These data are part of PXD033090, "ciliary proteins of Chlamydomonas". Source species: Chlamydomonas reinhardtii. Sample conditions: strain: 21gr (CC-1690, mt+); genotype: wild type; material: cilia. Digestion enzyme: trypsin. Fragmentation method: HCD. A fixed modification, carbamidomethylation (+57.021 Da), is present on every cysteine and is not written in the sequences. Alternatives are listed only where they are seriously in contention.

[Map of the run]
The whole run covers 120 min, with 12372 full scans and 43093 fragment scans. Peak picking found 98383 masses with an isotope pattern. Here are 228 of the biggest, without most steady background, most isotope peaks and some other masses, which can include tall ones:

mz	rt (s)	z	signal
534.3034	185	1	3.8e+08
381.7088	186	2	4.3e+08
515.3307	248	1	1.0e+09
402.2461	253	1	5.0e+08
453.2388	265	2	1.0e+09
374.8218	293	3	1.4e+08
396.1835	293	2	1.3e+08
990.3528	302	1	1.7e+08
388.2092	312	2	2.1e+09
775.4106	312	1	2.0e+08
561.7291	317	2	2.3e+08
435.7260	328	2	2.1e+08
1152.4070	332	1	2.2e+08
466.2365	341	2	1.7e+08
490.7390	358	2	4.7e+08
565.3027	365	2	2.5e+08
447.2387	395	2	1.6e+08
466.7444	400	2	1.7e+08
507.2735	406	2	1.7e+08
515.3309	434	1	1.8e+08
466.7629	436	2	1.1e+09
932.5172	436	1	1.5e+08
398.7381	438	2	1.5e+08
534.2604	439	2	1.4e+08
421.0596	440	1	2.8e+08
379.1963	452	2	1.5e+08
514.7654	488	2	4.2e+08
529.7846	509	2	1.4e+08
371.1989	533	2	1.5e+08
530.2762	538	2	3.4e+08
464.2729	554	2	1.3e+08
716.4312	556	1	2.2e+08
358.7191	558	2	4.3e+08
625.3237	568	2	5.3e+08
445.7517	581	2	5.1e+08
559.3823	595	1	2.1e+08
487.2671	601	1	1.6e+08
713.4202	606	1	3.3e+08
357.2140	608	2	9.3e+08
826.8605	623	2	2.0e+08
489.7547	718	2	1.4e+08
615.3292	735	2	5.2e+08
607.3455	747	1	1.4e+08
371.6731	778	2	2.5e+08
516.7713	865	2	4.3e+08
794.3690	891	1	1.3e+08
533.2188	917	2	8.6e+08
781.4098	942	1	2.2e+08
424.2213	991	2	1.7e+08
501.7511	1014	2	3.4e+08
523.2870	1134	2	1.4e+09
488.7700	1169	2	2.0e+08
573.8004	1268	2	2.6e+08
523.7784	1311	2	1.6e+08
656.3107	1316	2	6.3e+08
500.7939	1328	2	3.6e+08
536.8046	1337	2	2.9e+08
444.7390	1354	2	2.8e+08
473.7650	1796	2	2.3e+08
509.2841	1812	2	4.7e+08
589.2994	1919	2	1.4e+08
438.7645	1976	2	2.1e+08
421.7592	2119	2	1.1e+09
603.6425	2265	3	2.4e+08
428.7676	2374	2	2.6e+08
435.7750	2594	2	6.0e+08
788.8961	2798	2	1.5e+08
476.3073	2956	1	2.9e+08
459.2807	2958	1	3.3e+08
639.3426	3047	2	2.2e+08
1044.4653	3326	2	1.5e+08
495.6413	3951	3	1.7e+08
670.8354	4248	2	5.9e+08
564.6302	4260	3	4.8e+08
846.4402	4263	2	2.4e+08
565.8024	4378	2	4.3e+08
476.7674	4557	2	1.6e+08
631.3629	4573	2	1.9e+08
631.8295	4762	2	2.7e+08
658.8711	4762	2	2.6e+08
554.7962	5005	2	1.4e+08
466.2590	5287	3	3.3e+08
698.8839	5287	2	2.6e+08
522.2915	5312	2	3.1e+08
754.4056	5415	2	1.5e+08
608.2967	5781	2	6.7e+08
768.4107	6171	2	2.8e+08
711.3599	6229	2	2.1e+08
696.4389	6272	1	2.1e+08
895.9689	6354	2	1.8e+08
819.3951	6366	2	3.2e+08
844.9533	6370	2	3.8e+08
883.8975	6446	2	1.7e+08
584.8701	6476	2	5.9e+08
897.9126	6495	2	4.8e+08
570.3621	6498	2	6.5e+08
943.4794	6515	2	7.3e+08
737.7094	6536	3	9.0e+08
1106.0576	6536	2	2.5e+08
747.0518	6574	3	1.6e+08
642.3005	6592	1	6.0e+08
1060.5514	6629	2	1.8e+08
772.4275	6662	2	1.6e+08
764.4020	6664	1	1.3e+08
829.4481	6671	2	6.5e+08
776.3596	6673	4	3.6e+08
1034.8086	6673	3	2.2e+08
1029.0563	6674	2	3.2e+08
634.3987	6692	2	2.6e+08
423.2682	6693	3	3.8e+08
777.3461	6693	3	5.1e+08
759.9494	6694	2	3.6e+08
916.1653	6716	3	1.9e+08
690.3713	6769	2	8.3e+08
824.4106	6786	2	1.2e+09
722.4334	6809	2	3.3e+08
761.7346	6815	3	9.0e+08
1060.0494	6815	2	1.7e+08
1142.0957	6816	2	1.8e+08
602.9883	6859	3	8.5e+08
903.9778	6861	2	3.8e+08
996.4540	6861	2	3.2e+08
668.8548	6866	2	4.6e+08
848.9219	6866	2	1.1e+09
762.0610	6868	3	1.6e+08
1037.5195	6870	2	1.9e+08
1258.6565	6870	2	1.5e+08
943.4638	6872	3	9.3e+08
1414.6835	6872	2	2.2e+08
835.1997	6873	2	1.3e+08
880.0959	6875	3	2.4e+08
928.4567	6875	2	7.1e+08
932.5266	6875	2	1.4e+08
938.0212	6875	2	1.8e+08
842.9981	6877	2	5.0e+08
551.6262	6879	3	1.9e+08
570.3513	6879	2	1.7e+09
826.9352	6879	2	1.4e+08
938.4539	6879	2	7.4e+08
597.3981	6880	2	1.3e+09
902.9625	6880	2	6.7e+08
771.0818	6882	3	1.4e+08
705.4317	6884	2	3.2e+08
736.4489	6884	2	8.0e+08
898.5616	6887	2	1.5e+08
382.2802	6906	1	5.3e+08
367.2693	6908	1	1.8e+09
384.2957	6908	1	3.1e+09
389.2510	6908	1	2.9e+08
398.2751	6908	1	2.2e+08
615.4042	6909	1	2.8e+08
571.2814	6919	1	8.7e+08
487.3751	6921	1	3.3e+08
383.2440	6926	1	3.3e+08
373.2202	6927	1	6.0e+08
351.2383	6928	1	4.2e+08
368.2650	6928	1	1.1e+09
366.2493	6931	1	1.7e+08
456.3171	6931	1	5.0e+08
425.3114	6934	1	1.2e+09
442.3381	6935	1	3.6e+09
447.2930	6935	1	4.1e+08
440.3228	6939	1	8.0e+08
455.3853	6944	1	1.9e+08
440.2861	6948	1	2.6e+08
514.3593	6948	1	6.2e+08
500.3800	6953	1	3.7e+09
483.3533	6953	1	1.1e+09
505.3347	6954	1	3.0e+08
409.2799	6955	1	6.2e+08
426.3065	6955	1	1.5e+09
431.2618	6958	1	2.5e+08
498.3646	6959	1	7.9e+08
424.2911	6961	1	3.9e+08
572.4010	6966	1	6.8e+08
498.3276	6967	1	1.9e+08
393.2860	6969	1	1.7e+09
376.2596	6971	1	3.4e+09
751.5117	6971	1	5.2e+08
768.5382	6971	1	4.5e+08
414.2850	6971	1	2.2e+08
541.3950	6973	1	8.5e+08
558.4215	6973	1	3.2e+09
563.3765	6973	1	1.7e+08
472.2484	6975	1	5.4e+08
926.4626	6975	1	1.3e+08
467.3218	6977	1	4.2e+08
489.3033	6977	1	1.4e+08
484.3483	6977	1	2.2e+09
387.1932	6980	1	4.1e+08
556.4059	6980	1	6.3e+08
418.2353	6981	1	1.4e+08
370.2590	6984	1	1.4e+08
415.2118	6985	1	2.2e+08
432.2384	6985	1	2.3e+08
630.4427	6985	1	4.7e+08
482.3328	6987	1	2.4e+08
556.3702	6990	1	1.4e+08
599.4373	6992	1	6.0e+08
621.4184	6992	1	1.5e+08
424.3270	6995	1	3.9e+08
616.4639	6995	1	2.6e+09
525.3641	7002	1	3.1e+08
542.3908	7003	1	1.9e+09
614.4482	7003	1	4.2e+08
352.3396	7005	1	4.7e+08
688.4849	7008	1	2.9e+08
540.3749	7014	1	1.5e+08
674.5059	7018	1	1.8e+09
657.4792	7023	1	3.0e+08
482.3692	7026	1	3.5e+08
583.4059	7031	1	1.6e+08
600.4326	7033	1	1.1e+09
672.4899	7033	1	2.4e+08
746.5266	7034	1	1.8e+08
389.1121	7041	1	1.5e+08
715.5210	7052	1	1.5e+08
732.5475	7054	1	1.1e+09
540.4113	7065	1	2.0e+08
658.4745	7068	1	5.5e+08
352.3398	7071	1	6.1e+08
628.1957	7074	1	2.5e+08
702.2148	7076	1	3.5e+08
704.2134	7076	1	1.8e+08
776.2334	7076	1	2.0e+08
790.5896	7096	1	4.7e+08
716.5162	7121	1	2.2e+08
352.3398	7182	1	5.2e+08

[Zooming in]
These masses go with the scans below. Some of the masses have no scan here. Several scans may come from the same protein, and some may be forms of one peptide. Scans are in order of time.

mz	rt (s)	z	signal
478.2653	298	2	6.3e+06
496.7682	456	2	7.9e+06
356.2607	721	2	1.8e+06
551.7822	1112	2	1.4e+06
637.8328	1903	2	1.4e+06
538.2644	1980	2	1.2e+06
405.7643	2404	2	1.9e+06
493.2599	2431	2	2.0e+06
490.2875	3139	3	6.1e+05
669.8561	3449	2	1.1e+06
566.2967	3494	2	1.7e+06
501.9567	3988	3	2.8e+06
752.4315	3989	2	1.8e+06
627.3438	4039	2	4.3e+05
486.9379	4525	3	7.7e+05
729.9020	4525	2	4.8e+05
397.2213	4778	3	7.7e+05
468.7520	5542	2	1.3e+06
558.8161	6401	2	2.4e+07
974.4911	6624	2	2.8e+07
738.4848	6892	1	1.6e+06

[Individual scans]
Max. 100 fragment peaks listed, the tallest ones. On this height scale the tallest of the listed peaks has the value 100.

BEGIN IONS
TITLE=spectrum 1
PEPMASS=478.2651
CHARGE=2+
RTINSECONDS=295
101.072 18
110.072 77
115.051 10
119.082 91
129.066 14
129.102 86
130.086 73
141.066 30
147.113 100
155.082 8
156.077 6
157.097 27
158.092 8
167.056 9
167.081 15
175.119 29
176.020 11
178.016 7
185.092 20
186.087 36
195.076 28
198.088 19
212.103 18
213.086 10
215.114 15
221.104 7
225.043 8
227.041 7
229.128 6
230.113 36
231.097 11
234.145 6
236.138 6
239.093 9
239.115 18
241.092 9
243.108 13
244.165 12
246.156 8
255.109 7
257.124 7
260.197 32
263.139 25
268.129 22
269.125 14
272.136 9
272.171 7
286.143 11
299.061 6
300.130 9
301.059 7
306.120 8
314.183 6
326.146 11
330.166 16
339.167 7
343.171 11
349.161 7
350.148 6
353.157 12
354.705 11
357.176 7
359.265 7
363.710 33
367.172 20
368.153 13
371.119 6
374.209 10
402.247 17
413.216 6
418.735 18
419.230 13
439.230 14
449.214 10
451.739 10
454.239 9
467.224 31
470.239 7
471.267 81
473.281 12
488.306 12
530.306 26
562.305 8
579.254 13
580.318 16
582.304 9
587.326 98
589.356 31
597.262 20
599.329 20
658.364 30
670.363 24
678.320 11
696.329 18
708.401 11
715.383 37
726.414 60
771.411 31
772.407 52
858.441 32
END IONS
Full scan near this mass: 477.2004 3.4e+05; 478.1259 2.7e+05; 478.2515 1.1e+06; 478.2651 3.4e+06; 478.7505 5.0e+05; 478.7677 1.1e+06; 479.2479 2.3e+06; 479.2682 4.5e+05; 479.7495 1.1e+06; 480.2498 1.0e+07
Fragment ions:
Q immonium 101.07
H immonium 110.07
y1-H2O 129.10
y1-NH3 130.09
y1 147.11
b2-H2O 212.10
b2-NH3 213.09
b2 230.11
y2 260.20
internal-TEV 330.17
b3-H2O 349.16
b3-NH3 350.15
y6-H2O++ 354.71
y3 359.27
y6++ 363.71
b3 367.17
internal-HTE 368.15
y7-H2O++ 418.74
y7-NH3++ 419.23
internal-HTEV 467.22
y4 488.31
b5-H2O 579.25
y5 589.36
b5 597.26
b6-H2O 678.32
b6 696.33
y6-H2O 708.40
y6 726.41
Assignment: TQHTEVLK (prob. 99%)
From: Uncharacterized protein (CHLRE_01g025400v5, A0A2K3E6E5)

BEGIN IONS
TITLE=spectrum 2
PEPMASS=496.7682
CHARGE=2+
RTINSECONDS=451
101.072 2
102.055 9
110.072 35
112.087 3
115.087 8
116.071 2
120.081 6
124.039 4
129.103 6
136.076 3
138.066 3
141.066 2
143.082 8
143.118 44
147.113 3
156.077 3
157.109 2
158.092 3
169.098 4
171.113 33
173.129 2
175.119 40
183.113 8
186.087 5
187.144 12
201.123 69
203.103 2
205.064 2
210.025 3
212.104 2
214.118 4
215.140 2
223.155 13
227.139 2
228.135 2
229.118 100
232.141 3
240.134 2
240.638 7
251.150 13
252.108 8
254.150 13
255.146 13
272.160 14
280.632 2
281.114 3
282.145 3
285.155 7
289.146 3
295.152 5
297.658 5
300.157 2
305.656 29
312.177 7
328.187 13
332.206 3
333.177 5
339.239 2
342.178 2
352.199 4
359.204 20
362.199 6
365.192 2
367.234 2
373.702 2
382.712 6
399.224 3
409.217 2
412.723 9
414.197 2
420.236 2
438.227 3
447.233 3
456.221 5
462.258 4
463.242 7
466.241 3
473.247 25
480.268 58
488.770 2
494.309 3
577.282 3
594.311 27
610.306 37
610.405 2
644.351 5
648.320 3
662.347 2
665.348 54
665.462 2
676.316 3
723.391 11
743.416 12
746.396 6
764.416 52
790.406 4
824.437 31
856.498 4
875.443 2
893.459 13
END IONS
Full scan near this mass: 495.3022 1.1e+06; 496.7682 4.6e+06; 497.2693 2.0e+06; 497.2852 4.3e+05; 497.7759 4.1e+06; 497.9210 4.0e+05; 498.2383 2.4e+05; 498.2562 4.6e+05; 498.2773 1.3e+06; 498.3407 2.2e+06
Fragment ions:
E immonium 102.06
H immonium 110.07
R-NH3 immonium 112.09
internal-VA-CO 143.12
y1-H2O 157.11
y1-NH3 158.09
internal-PA 169.10
internal-VA 171.11
y1 175.12
internal-AN 186.09
a2 201.12
internal-NP 212.10
b2 229.12
y4++ 240.64
internal-EVA-H2O 282.15
internal-VAN 285.16
y5-NH3++ 289.15
y2-NH3 295.15
y5++ 297.66
internal-EVA 300.16
y2 312.18
b3 328.19
y6++ 333.18
y7++ 382.71
b4 399.22
internal-EVAN 414.20
y8-H2O++ 438.23
y8++ 447.23
y4-H2O 462.26
y4-NH3 463.24
y4 480.27
y5-NH3 577.28
y5 594.31
y6-NH3 648.32
y6 665.35
y7 764.42
y8-H2O 875.44
y8 893.46
Assignment: VEVANPAHR (prob. 99%)
From: Uncharacterized protein (CHLRE_01g025400v5, A0A2K3E6E5)

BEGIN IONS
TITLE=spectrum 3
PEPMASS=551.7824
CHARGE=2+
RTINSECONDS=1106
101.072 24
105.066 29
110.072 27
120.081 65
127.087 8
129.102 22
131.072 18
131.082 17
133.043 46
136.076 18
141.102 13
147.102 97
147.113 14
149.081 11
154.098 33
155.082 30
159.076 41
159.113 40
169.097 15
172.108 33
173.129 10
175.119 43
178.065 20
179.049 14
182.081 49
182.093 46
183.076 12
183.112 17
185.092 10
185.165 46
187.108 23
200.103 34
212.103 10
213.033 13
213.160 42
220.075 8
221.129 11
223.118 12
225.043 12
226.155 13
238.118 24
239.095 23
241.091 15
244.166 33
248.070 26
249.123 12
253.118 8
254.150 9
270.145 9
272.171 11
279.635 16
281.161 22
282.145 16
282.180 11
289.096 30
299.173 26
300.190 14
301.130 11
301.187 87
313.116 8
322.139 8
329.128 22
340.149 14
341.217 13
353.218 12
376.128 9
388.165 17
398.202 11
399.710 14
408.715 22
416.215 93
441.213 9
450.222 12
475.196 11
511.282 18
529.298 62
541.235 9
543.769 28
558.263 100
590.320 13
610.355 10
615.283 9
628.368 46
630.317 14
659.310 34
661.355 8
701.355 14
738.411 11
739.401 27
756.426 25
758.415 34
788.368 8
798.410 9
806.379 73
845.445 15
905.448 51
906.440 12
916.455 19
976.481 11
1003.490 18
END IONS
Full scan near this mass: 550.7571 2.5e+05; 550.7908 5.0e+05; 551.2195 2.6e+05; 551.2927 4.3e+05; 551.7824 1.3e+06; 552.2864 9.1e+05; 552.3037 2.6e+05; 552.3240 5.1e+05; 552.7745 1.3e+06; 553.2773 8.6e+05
Fragment ions:
Q immonium 101.07
y1-H2O 129.10
C(cam) immonium 133.04
y1 147.11
a2 159.11
b2-H2O 169.10
b2 187.11
y2-H2O 226.16
y2 244.17
y3 301.19
b3-H2O 329.13
internal-QVL 341.22
internal-SCQ 376.13
internal-CQV 388.17
y4-H2O 398.20
y4 416.22
y8-NH3++ 450.22
b4 475.20
y5 529.30
y6 628.37
y7-NH3 739.40
y7 756.43
y8 916.46
y9 1003.49
Assignment: VSCQVLN[Deamidated]GPK (prob. 99%)
From: Uncharacterized protein (CHLRE_01g025400v5, A0A2K3E6E5)

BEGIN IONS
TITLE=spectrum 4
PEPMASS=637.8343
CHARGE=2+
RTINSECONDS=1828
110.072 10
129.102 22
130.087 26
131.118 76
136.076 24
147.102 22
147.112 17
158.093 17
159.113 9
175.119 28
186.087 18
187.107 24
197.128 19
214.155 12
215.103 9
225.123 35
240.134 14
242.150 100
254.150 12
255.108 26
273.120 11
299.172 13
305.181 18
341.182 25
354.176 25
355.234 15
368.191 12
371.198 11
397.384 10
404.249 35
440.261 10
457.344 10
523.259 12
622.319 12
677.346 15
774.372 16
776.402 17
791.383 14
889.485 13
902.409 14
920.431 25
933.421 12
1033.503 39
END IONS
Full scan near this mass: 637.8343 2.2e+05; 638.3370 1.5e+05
Fragment ions:
y1-H2O 129.10
y1-NH3 130.09
y1 147.11
internal-DV-CO 187.11
a2 214.16
internal-DV 215.10
b2-NH3 225.12
b2 242.15
internal-NTG-H2O 255.11
internal-NTG 273.12
y3 305.18
b3 355.23
y4 404.25
y7 677.35
y8 791.38
y9-H2O 902.41
y9 920.43
y10 1033.50
Assignment: LQLENTGDVGTK (prob. 99%)
From: Uncharacterized protein (CHLRE_01g025400v5, A0A2K3E6E5)

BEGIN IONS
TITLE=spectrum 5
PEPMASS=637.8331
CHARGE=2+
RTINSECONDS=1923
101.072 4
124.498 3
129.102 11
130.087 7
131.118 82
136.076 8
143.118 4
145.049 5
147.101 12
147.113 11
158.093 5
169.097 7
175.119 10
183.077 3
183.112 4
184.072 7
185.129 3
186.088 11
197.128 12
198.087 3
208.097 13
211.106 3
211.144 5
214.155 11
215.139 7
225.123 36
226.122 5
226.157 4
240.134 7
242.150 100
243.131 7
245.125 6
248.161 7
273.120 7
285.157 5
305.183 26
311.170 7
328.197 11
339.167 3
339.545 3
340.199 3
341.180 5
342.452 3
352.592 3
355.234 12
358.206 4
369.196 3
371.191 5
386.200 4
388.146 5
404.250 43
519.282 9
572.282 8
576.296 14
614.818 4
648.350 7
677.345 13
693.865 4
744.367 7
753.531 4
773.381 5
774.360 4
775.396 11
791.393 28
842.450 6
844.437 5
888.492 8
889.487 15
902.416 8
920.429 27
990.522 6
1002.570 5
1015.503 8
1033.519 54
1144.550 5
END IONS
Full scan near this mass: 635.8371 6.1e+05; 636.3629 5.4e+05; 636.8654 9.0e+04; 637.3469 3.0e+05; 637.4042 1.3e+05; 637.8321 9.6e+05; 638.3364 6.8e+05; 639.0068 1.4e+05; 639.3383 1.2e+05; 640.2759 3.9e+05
The same precursor as scan 4, but 2 min later. The peaks in common include that scan's b3, y1, y3, y4, y7, y8, y9 and y10.
Fragment ions:
Q immonium 101.07
y1-H2O 129.10
y1-NH3 130.09
y1 147.11
a2 214.16
b2-NH3 225.12
b2 242.15
y2 248.16
internal-NTG 273.12
y3 305.18
b3 355.23
internal-QLE 371.19
internal-NTGD 388.15
y4 404.25
y5 519.28
y11-H2O++ 572.28
y6 576.30
y7 677.35
y8-H2O 773.38
y8-NH3 774.36
y8 791.39
y9-H2O 902.42
y9 920.43
y10-H2O 1015.50
y10 1033.52
y11-NH3 1144.55
Assignment: LQLENTGDVGTK (prob. 99%)
From: Uncharacterized protein (CHLRE_01g025400v5, A0A2K3E6E5)

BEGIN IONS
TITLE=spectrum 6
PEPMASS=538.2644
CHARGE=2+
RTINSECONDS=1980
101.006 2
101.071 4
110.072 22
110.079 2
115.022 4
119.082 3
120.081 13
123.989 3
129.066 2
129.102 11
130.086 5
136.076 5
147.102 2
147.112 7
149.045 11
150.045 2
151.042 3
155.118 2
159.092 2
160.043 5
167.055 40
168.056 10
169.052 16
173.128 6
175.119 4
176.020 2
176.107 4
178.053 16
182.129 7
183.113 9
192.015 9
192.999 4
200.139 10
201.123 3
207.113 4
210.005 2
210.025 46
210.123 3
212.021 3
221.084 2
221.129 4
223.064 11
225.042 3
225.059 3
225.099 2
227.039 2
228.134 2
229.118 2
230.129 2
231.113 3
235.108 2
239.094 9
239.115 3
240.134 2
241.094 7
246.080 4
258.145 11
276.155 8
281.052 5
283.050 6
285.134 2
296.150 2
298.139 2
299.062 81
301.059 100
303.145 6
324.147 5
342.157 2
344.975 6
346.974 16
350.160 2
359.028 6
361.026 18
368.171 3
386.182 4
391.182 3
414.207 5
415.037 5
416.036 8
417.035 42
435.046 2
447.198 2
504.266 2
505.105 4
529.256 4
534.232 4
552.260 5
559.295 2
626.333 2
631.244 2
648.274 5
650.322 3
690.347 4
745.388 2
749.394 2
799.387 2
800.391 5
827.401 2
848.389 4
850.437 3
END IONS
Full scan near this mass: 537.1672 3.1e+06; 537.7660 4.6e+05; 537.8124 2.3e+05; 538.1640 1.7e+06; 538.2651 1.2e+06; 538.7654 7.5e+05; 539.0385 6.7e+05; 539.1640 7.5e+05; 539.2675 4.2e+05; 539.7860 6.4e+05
Fragment ions:
H immonium 110.07
F immonium 120.08
y1-H2O 129.10
y1-NH3 130.09
y1 147.11
W immonium 159.09
a2 221.13
b2-H2O 231.11
y2-H2O 258.15
y2 276.16
b3-H2O 368.17
b3 386.18
y3 391.18
y6++ 414.21
y4 504.27
parent-H2O++ 529.26
y5 690.35
y6 827.40
Assignment: FTHWLDEK (prob. 90%)
From: Uncharacterized protein (CHLRE_01g025400v5, A0A2K3E6E5)

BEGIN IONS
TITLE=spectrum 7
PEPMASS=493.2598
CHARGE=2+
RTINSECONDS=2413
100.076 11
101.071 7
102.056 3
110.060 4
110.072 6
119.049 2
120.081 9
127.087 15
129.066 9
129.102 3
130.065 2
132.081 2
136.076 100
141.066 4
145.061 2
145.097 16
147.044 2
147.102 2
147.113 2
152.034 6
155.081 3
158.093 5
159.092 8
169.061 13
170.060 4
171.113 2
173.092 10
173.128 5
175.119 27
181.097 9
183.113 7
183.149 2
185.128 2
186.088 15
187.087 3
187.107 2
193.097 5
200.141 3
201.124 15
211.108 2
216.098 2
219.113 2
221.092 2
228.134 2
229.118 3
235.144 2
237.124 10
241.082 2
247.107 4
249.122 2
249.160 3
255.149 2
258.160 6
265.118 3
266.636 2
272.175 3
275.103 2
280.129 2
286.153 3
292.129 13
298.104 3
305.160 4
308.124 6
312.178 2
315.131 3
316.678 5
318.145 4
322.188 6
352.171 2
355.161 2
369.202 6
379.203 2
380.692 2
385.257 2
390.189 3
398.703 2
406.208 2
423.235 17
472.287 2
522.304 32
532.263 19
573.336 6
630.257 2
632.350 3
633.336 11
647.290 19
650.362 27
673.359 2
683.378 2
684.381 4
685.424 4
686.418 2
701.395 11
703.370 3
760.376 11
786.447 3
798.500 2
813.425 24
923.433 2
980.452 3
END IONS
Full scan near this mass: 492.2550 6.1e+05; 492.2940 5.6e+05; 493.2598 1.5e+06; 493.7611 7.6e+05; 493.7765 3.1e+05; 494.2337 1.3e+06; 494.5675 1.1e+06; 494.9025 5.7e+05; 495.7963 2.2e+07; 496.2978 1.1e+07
Fragment ions:
Q immonium 101.07
F immonium 120.08
Y immonium 136.08
a2 145.10
b2-H2O 155.08
y1-NH3 158.09
b2 173.09
internal-VT-CO 173.13
y1 175.12
internal-VT-H2O 183.11
internal-QV-CO 200.14
internal-VT 201.12
internal-QV 228.13
internal-TY-CO 237.12
internal-TY-H2O 247.11
internal-TF 249.12
internal-TY 265.12
internal-YQ 292.13
y2-NH3 305.16
y5-H2O++ 316.68
b3-H2O 318.15
y2 322.19
y6-NH3++ 398.70
y3-NH3 406.21
y3 423.24
y4 522.30
y5-H2O 632.35
y5-NH3 633.34
y5 650.36
y6 813.43
Assignment: ATYQVTFR (prob. 99%)
From: Uncharacterized protein (CHLRE_01g025400v5, A0A2K3E6E5)

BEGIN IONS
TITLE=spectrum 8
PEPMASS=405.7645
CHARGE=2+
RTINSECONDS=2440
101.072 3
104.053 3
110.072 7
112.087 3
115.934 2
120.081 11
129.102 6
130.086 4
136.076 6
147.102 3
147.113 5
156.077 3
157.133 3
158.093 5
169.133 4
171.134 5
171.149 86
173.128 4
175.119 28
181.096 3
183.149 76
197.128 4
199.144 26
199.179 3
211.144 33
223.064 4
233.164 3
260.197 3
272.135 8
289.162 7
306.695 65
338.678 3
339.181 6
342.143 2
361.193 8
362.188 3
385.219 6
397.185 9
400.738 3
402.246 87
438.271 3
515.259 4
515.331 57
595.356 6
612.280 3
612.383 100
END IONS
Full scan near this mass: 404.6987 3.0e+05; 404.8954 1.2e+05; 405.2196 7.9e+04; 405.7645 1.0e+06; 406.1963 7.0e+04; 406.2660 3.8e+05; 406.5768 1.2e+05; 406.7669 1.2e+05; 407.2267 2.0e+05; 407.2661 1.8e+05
Fragment ions:
R-NH3 immonium 112.09
y1-NH3 158.09
internal-VP-CO 169.13
a2 171.15
y1 175.12
internal-PI-CO 183.15
internal-VP 197.13
b2 199.14
internal-PI 211.14
y2-NH3 272.14
y2 289.16
y5++ 306.70
y3-NH3 385.22
y3 402.25
internal-PIIN 438.27
y4 515.33
y5-NH3 595.36
y5 612.38
Assignment: VVPIINR (prob. 99%)
From: Uncharacterized protein (CHLRE_01g025400v5, A0A2K3E6E5)

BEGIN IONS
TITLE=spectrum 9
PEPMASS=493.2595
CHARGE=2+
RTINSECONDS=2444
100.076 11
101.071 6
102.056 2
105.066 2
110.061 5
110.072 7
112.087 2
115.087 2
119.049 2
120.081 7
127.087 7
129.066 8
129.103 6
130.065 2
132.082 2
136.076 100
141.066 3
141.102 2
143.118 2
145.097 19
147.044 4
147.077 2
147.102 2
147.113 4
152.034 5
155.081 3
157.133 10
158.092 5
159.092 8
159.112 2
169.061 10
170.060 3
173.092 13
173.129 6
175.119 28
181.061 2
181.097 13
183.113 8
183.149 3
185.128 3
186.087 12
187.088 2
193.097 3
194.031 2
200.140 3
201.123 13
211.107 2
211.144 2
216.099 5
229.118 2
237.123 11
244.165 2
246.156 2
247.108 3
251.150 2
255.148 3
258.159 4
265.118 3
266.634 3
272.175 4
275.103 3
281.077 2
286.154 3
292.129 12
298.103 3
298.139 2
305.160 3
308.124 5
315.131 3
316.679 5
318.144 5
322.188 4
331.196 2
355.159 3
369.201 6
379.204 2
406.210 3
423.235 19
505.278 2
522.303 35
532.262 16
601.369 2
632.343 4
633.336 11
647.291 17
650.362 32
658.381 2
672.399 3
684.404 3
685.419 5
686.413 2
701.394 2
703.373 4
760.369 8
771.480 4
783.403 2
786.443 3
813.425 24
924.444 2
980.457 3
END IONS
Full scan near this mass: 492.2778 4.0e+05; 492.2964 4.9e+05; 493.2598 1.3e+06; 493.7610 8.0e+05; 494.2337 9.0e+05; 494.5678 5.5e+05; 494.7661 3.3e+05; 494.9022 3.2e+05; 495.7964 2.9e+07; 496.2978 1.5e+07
The same precursor as scan 7. The peaks in common include that scan's b2, y1, y2, y3, y4, y5 and y6.
Fragment ions:
Q immonium 101.07
R-NH3 immonium 112.09
F immonium 120.08
Y immonium 136.08
a2 145.10
b2-H2O 155.08
y1-NH3 158.09
b2 173.09
internal-VT-CO 173.13
y1 175.12
internal-VT-H2O 183.11
internal-VT 201.12
internal-TY-CO 237.12
internal-TY-H2O 247.11
internal-TY 265.12
internal-YQ 292.13
y2-NH3 305.16
y5-H2O++ 316.68
b3-H2O 318.14
y2 322.19
y3-NH3 406.21
y3 423.24
y4-NH3 505.28
y4 522.30
y5-NH3 633.34
y5 650.36
y6 813.43
Assignment: ATYQVTFR (prob. 99%)
From: Uncharacterized protein (CHLRE_01g025400v5, A0A2K3E6E5)

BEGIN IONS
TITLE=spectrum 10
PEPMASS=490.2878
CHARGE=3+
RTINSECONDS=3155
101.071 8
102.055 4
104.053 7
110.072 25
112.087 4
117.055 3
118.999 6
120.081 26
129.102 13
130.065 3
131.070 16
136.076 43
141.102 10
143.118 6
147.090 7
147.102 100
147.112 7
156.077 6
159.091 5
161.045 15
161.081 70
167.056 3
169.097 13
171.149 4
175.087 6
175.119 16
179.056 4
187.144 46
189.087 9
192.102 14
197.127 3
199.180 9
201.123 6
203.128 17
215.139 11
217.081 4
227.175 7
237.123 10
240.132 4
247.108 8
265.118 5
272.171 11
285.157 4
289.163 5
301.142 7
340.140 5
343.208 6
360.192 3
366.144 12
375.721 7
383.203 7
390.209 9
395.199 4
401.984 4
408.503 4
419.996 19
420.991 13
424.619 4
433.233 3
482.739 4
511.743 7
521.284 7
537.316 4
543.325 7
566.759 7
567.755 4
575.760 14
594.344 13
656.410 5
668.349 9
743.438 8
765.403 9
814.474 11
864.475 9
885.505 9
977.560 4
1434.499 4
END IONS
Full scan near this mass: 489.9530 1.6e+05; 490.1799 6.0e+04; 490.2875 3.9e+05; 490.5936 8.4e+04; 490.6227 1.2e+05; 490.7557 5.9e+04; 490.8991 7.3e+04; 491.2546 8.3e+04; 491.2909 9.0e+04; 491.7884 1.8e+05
Fragment ions:
H immonium 110.07
R-NH3 immonium 112.09
Y immonium 136.08
y1 175.12
a2 237.12
b2-H2O 247.11
b2 265.12
y2 272.17
y5-NH3++ 289.16
b3-H2O 360.19
y7++ 375.72
y4 537.32
y5 594.34
y8 864.48
y9 977.56
Assignment: YTLLLNGVGHKPR as its M+1 isotope (prob. 95%)
From: Uncharacterized protein (CHLRE_01g025400v5, A0A2K3E6E5)

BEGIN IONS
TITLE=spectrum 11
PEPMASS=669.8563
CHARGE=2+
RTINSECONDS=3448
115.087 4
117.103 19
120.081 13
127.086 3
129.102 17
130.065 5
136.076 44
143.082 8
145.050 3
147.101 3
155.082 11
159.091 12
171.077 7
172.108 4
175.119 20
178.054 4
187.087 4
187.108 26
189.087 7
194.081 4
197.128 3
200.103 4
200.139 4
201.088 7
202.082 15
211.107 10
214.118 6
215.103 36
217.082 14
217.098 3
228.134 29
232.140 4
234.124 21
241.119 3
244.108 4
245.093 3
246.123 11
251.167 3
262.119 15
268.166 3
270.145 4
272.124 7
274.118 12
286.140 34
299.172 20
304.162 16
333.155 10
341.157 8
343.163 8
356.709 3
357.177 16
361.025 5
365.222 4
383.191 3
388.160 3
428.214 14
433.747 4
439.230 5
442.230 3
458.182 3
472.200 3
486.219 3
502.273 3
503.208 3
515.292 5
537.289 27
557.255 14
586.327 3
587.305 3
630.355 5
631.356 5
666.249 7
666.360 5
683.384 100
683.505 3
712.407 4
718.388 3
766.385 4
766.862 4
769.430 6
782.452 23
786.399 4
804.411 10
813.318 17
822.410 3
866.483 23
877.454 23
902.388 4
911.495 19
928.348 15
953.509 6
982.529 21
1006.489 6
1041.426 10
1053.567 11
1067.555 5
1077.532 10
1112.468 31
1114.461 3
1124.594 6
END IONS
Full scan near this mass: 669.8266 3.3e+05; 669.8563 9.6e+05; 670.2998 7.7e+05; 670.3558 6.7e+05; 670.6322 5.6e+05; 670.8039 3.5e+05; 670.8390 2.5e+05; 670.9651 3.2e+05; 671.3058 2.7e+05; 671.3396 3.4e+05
Fragment ions:
y1 175.12
a2 187.11
internal-AAA 214.12
b2 215.10
internal-VPA 268.17
internal-AAE 272.12
b3 286.14
internal-AAAE 343.16
b4 357.18
b5 428.21
y5 515.29
b6 557.26
y6 586.33
y7-NH3 666.36
y7 683.38
y8 782.45
y9 911.50
y10 982.53
y11 1053.57
Assignment: DVAAAEVPAGPVSR (prob. 99%)
From: Uncharacterized protein (CHLRE_01g025400v5, A0A2K3E6E5)
Probably mixed in: VQALDFSCDER [z=2] - b2 228.13, b3 299.17, y2 304.16, y5 666.25, y6 813.32, y7 928.35, y8 1041.43, y9 1112.47

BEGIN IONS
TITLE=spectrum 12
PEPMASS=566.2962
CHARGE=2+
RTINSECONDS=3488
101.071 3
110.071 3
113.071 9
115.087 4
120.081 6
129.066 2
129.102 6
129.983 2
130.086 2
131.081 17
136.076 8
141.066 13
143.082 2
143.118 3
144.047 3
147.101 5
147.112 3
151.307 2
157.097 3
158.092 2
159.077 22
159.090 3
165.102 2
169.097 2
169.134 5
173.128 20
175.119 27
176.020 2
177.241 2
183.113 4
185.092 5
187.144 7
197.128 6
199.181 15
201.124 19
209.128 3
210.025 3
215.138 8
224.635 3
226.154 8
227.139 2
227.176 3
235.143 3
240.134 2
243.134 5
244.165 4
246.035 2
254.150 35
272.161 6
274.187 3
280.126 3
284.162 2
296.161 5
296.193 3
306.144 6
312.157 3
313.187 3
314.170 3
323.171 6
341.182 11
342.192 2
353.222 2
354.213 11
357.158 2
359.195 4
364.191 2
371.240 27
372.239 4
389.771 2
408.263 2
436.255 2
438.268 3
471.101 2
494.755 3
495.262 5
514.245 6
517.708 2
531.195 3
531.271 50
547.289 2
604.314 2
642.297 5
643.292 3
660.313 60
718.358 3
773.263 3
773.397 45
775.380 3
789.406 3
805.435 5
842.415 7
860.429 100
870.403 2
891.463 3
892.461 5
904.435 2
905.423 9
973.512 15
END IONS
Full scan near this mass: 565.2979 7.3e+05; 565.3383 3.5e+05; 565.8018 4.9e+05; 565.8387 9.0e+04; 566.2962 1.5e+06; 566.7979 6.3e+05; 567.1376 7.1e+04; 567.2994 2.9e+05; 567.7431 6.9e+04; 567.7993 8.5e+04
Fragment ions:
a2 131.08
b2-H2O 141.07
y1-NH3 158.09
b2 159.08
internal-PV-CO 169.13
internal-LS-CO 173.13
y1 175.12
internal-LS-H2O 183.11
internal-TL-CO 187.14
internal-PV 197.13
internal-LS 201.12
internal-TL 215.14
internal-LE 243.13
a3 244.17
b3-H2O 254.15
b3 272.16
y2 274.19
b4-H2O 341.18
y3-NH3 354.21
internal-CPV 357.16
b4 359.20
y3 371.24
y4-NH3 514.25
y4 531.27
y5-H2O 642.30
y5-NH3 643.29
y5 660.31
y6 773.40
y7-H2O 842.42
y7 860.43
y8 973.51
Assignment: GTLSLECPVR (prob. 99%)
From: Uncharacterized protein (CHLRE_01g025400v5, A0A2K3E6E5)

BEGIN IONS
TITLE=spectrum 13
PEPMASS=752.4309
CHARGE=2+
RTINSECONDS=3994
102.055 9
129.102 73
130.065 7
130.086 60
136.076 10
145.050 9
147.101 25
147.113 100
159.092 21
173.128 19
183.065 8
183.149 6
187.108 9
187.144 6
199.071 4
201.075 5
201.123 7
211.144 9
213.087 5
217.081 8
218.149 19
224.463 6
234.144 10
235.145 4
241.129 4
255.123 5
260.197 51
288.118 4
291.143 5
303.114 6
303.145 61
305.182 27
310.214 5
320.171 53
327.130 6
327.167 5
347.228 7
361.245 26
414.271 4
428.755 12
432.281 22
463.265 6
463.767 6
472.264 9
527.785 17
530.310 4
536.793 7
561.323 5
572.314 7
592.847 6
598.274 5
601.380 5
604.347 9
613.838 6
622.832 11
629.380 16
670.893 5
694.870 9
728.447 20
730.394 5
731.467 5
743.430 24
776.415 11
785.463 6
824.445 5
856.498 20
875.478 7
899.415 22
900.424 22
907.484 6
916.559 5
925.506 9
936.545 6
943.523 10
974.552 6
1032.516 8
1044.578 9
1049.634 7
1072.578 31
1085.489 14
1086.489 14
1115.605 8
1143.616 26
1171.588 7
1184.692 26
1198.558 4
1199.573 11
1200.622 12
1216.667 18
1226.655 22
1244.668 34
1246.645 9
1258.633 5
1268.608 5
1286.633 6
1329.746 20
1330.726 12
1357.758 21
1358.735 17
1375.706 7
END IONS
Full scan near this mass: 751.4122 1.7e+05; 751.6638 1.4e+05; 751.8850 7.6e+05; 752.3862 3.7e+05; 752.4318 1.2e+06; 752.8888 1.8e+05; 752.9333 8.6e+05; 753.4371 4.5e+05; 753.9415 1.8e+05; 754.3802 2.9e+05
Fragment ions:
E immonium 102.06
y1-H2O 129.10
y1-NH3 130.09
Y immonium 136.08
y1 147.11
internal-PL-CO 183.15
internal-SE-H2O 199.07
internal-PL 211.14
internal-SE 217.08
y2 260.20
internal-ASE 288.12
b2-NH3 303.15
internal-PLV 310.21
b2 320.17
y3 361.25
y4-H2O 414.27
b8++ 428.76
y4 432.28
b9-H2O++ 463.27
b9-H2O++ isotope 463.77
b9++ 472.26
b10-H2O++ 527.79
b4 530.31
b10++ 536.79
y5 561.32
b11++ 572.31
y12++ 592.85
a5 601.38
b12-H2O++ 613.84
b12++ 622.83
b5 629.38
y13++ 670.89
b6 728.45
parent-H2O++ 743.43
y8 776.42
b7 785.46
b8 856.50
y9 875.48
b9 943.52
y10 974.55
a10 1044.58
b10 1072.58
b11 1143.62
y12 1184.69
a12 1216.67
b12-H2O 1226.66
b12 1244.67
a13 1329.75
b13 1357.76
Assignment: YRPLVVGASEATLK (prob. 99%)
From: Uncharacterized protein (CHLRE_01g025400v5, A0A2K3E6E5)

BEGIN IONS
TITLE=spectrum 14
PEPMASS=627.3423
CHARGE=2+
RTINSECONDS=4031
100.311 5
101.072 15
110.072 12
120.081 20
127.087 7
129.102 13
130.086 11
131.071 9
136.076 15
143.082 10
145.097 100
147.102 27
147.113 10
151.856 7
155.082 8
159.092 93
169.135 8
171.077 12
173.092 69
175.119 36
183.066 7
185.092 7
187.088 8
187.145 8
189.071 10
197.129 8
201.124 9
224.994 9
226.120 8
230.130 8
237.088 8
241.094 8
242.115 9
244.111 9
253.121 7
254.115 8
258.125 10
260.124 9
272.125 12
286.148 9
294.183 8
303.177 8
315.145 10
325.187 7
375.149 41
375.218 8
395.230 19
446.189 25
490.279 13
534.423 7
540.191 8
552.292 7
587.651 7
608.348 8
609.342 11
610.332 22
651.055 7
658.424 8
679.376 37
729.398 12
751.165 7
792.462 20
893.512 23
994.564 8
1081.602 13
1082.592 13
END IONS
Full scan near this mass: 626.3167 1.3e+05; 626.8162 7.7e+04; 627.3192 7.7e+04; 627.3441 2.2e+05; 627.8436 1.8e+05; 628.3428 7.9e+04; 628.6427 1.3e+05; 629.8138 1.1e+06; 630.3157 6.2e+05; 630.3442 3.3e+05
Fragment ions:
F immonium 120.08
y1-H2O 129.10
y1-NH3 130.09
a2 145.10
y1 147.11
b2-H2O 155.08
b2 173.09
b3-H2O 242.12
b3 260.12
y2 294.18
y3 395.23
y5 608.35
y6 679.38
y7 792.46
y8 893.51
y9 994.56
y10 1081.60
Assignment: TASTTLANVTFK (prob. 99%)
From: Uncharacterized protein (CHLRE_01g025400v5, A0A2K3E6E5)

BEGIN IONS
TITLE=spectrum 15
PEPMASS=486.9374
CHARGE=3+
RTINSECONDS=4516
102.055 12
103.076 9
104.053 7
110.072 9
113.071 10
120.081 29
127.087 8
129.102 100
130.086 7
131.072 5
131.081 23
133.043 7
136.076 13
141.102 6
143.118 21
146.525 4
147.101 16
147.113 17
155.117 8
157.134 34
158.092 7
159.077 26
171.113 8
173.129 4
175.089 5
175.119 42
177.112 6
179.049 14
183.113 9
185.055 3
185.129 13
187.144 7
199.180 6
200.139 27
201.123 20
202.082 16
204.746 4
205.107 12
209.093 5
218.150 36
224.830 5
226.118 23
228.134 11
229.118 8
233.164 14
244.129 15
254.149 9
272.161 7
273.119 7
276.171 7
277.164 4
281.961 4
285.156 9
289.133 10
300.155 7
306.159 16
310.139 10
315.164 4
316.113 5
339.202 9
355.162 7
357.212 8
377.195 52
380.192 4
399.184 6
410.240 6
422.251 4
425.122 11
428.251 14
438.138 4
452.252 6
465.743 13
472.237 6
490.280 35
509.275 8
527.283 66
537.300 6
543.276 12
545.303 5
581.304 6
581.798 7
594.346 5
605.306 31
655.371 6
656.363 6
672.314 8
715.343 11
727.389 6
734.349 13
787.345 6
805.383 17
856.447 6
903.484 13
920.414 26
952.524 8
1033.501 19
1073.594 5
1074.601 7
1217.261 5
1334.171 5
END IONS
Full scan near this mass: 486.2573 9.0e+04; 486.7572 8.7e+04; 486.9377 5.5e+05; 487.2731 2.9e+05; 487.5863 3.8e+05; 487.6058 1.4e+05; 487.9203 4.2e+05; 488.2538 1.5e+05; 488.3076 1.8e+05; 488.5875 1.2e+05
Fragment ions:
F immonium 120.08
y1-H2O 129.10
y1-NH3 130.09
a2 131.08
y1 147.11
b2 159.08
y2-H2O 200.14
y2-NH3 201.12
y2 218.15
internal-GIT-H2O 254.15
internal-GIT 272.16
b3 273.12
internal-NIG 285.16
internal-PPD 310.14
y3-H2O 315.16
y8++ 452.25
y5-H2O 509.28
y5 527.28
y10++ 537.30
y6 655.37
y8 903.48
y10 1073.59
Assignment: ASNIGITFKPPDAK (prob. 99%)
From: Uncharacterized protein (CHLRE_01g025400v5, A0A2K3E6E5)
Probably mixed in: LADKLDAEDLAMR [z=3] - y1 175.12, b2 185.13, b3 300.16, y2 306.16, y3 377.20, b4 428.25, y4 490.28, y5 605.31, b6 656.36, y6 734.35, y7 805.38, y8 920.41, y9 1033.50

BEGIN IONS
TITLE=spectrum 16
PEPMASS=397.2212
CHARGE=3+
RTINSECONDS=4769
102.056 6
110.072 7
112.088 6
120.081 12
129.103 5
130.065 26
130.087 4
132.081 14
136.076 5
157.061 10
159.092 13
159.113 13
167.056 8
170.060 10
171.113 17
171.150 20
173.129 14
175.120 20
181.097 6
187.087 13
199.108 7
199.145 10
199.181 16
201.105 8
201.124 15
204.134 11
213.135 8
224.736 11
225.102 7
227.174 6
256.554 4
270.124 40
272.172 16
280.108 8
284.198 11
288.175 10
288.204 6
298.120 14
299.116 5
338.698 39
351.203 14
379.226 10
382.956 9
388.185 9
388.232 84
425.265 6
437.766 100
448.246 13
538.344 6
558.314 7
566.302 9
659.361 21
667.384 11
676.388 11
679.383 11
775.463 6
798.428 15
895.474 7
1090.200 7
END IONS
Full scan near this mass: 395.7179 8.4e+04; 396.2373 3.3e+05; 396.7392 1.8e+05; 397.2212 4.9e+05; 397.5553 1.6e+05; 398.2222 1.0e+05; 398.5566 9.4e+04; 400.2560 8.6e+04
Fragment ions:
a1 102.06
R-NH3 immonium 112.09
F immonium 120.08
W immonium 159.09
internal-VV-CO 171.15
internal-VT-CO 173.13
y1 175.12
internal-VV 199.15
internal-VT 201.12
y2 272.17
y4++ 288.18
b2-H2O 298.12
y5++ 338.70
y6-H2O++ 379.23
y6++ 388.23
y7++ 437.77
y4-NH3 558.31
y5-NH3 659.36
y5 676.39
y6 775.46
Assignment: EWVVTFRPR (prob. 98%)
From: Uncharacterized protein (CHLRE_01g025400v5, A0A2K3E6E5)

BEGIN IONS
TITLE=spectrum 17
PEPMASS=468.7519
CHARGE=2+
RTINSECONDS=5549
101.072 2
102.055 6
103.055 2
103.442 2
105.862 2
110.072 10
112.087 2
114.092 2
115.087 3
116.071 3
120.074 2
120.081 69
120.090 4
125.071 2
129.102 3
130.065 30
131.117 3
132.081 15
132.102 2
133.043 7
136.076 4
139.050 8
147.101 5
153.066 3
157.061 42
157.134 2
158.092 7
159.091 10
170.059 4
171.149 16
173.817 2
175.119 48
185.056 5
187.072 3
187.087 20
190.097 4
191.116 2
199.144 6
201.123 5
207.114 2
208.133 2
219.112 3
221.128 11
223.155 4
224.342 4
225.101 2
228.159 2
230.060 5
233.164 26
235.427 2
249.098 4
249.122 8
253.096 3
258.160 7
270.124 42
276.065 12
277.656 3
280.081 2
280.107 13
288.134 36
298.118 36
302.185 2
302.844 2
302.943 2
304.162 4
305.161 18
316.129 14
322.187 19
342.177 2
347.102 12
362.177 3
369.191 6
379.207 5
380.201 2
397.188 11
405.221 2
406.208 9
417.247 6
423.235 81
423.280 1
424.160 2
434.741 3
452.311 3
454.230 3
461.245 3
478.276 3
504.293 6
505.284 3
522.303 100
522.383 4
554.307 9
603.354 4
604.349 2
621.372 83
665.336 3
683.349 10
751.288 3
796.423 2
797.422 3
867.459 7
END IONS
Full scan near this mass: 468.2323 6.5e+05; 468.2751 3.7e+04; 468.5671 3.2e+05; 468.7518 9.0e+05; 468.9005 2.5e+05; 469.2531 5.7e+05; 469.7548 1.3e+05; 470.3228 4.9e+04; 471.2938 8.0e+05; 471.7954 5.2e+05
Relative to scan 16, this peptide measures about 253.15 Da lighter. The peaks in common include that scan's y1. Moved by the same mass: that scan's y5 to 423.24 (y3 here), y6 to 522.30 (y4 here).
Fragment ions:
a1 102.06
R-NH3 immonium 112.09
F immonium 120.08
y1-NH3 158.09
W immonium 159.09
internal-VV-CO 171.15
y1 175.12
internal-VV 199.14
internal-VT 201.12
internal-TF-CO 221.13
internal-TF 249.12
a2 288.13
b2-H2O 298.12
y5-H2O++ 302.19
y2-NH3 305.16
b2 316.13
y2 322.19
b3-H2O 397.19
y3-H2O 405.22
y3-NH3 406.21
y3 423.24
y4-H2O 504.29
y4 522.30
y5-NH3 604.35
y5 621.37
Assignment: EWVVTFR (prob. 99%)
From: Uncharacterized protein (CHLRE_01g025400v5, A0A2K3E6E5)

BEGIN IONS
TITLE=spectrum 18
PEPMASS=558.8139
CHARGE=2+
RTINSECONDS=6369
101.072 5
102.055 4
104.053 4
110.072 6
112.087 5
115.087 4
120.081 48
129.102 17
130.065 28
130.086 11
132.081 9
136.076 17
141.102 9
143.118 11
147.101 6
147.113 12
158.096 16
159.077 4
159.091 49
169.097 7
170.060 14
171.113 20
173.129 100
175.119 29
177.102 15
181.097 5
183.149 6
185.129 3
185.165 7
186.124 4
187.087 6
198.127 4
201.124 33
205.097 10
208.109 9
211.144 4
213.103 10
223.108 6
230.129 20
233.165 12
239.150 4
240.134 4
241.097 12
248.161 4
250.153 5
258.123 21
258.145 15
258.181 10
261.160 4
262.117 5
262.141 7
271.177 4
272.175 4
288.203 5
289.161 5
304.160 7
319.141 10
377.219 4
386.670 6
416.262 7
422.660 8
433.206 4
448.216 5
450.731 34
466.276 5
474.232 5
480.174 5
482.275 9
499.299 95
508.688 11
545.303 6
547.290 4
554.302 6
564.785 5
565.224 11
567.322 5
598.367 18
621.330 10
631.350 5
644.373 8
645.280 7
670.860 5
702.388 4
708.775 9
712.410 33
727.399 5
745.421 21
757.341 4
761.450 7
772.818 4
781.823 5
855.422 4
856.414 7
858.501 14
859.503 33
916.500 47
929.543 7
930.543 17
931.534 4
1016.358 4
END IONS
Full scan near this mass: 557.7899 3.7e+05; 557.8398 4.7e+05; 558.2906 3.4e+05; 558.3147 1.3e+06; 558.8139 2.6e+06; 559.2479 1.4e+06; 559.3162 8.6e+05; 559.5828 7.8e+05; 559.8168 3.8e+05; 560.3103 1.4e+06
Fragment ions:
R-NH3 immonium 112.09
F immonium 120.08
a2 173.13
y1 175.12
b2 201.12
b3-H2O 240.13
y5++ 250.15
b3 258.15
y3 289.16
internal-GFN 319.14
y5-NH3 482.28
y5 499.30
y6 598.37
y7 712.41
y9 916.50
Assignment: SLGFNVPLGGR (prob. 99%)
From: Uncharacterized protein (CHLRE_01g025400v5, A0A2K3E6E5)
Probably mixed in: WALTVEQLR [z=2] - b2 258.12, y2 288.20, y3 416.26, y4 545.30, y5 644.37, y6 745.42, y7 858.50, y8 929.54

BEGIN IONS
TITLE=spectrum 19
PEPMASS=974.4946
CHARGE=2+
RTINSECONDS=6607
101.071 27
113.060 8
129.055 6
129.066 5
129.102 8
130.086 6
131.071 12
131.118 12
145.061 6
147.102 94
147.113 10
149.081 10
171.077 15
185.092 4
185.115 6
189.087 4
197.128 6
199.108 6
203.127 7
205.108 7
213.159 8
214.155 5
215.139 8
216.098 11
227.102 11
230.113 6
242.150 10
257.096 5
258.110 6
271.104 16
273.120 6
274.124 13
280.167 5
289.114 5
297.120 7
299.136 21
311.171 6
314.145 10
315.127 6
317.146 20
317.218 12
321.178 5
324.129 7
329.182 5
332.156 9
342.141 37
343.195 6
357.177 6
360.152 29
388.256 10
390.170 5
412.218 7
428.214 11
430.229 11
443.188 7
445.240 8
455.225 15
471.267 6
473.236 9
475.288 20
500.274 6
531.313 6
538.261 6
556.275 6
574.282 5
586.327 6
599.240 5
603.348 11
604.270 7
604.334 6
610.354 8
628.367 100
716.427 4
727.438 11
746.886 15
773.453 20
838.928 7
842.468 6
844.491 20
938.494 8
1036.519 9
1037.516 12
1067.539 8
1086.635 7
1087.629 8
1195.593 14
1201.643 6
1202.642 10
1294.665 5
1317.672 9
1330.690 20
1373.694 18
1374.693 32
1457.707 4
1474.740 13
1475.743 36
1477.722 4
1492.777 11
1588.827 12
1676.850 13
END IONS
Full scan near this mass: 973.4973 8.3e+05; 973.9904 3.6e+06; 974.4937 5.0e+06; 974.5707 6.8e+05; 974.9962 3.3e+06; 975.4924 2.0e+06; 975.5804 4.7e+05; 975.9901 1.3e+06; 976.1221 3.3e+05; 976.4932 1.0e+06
Fragment ions:
Q immonium 101.07
y1-H2O 129.10
y1-NH3 130.09
y1 147.11
b2-H2O 171.08
b2 189.09
b3-H2O 299.14
internal-QLS-H2O 311.17
b3 317.15
y3 321.18
internal-QLS 329.18
internal-TQL 343.20
b4-H2O 412.22
b4 430.23
y9++ 471.27
y5 531.31
y6-H2O 610.35
y6 628.37
y7 727.44
y8 842.47
y12 1330.69
Assignment: STQLSTPEYVDVPPLSSK (prob. 90%)
From: Uncharacterized protein (CHLRE_01g025400v5, A0A2K3E6E5)
Probably mixed in: SGSGALTGDDLEAGLQSAGLK [z=2] - b2 145.06, b4 289.11, y3 317.22, b5 360.15, y4 388.26, b6 473.24, y5 475.29, b7 574.28, y6 603.35, y7 716.43, y8 773.45, y9 844.49, y12 1201.64, y14 1373.69, y15 1474.74

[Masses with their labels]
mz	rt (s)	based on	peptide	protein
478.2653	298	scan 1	TQHTEVLK	Uncharacterized protein (A0A2K3E6E5)
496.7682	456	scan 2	VEVANPAHR	Uncharacterized protein (A0A2K3E6E5)
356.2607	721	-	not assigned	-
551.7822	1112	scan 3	VSCQVLN[Deamidated]GPK	Uncharacterized protein (A0A2K3E6E5)
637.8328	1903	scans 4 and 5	LQLENTGDVGTK	Uncharacterized protein (A0A2K3E6E5)
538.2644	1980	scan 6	FTHWLDEK	Uncharacterized protein (A0A2K3E6E5)
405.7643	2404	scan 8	VVPIINR	Uncharacterized protein (A0A2K3E6E5)
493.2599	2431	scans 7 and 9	ATYQVTFR	Uncharacterized protein (A0A2K3E6E5)
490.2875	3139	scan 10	YTLLLNGVGHKPR as its M+1 isotope	Uncharacterized protein (A0A2K3E6E5)
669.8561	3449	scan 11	DVAAAEVPAGPVSR	Uncharacterized protein (A0A2K3E6E5)
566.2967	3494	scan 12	GTLSLECPVR	Uncharacterized protein (A0A2K3E6E5)
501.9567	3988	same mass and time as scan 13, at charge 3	YRPLVVGASEATLK	Uncharacterized protein (A0A2K3E6E5)
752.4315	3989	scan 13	YRPLVVGASEATLK	Uncharacterized protein (A0A2K3E6E5)
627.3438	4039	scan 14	TASTTLANVTFK	Uncharacterized protein (A0A2K3E6E5)
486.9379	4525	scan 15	ASNIGITFKPPDAK	Uncharacterized protein (A0A2K3E6E5)
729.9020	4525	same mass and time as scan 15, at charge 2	ASNIGITFKPPDAK	Uncharacterized protein (A0A2K3E6E5)
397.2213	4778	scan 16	EWVVTFRPR	Uncharacterized protein (A0A2K3E6E5)
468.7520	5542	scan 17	EWVVTFR	Uncharacterized protein (A0A2K3E6E5)
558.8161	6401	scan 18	SLGFNVPLGGR	Uncharacterized protein (A0A2K3E6E5)
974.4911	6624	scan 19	STQLSTPEYVDVPPLSSK	Uncharacterized protein (A0A2K3E6E5)
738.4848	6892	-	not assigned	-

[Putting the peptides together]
- Scans 1, 2, 3, 4, 5, 6, 7, 8, 9, 10, 11, 12, 13, 14, 15, 16, 17, 18 and 19: 17 peptides of Uncharacterized protein (CHLRE_01g025400v5, A0A2K3E6E5). These scans cover residues 4076-4098, 4167-4175, 4207-4215, 4231-4237, 4340-4351, 4475-4482, 4532-4539, 4562-4579, 4589-4600, 4623-4632, 4680-4693, 4718-4728, 4735-4742, 4873-4886 and 4894-4907 of its 4929 residues.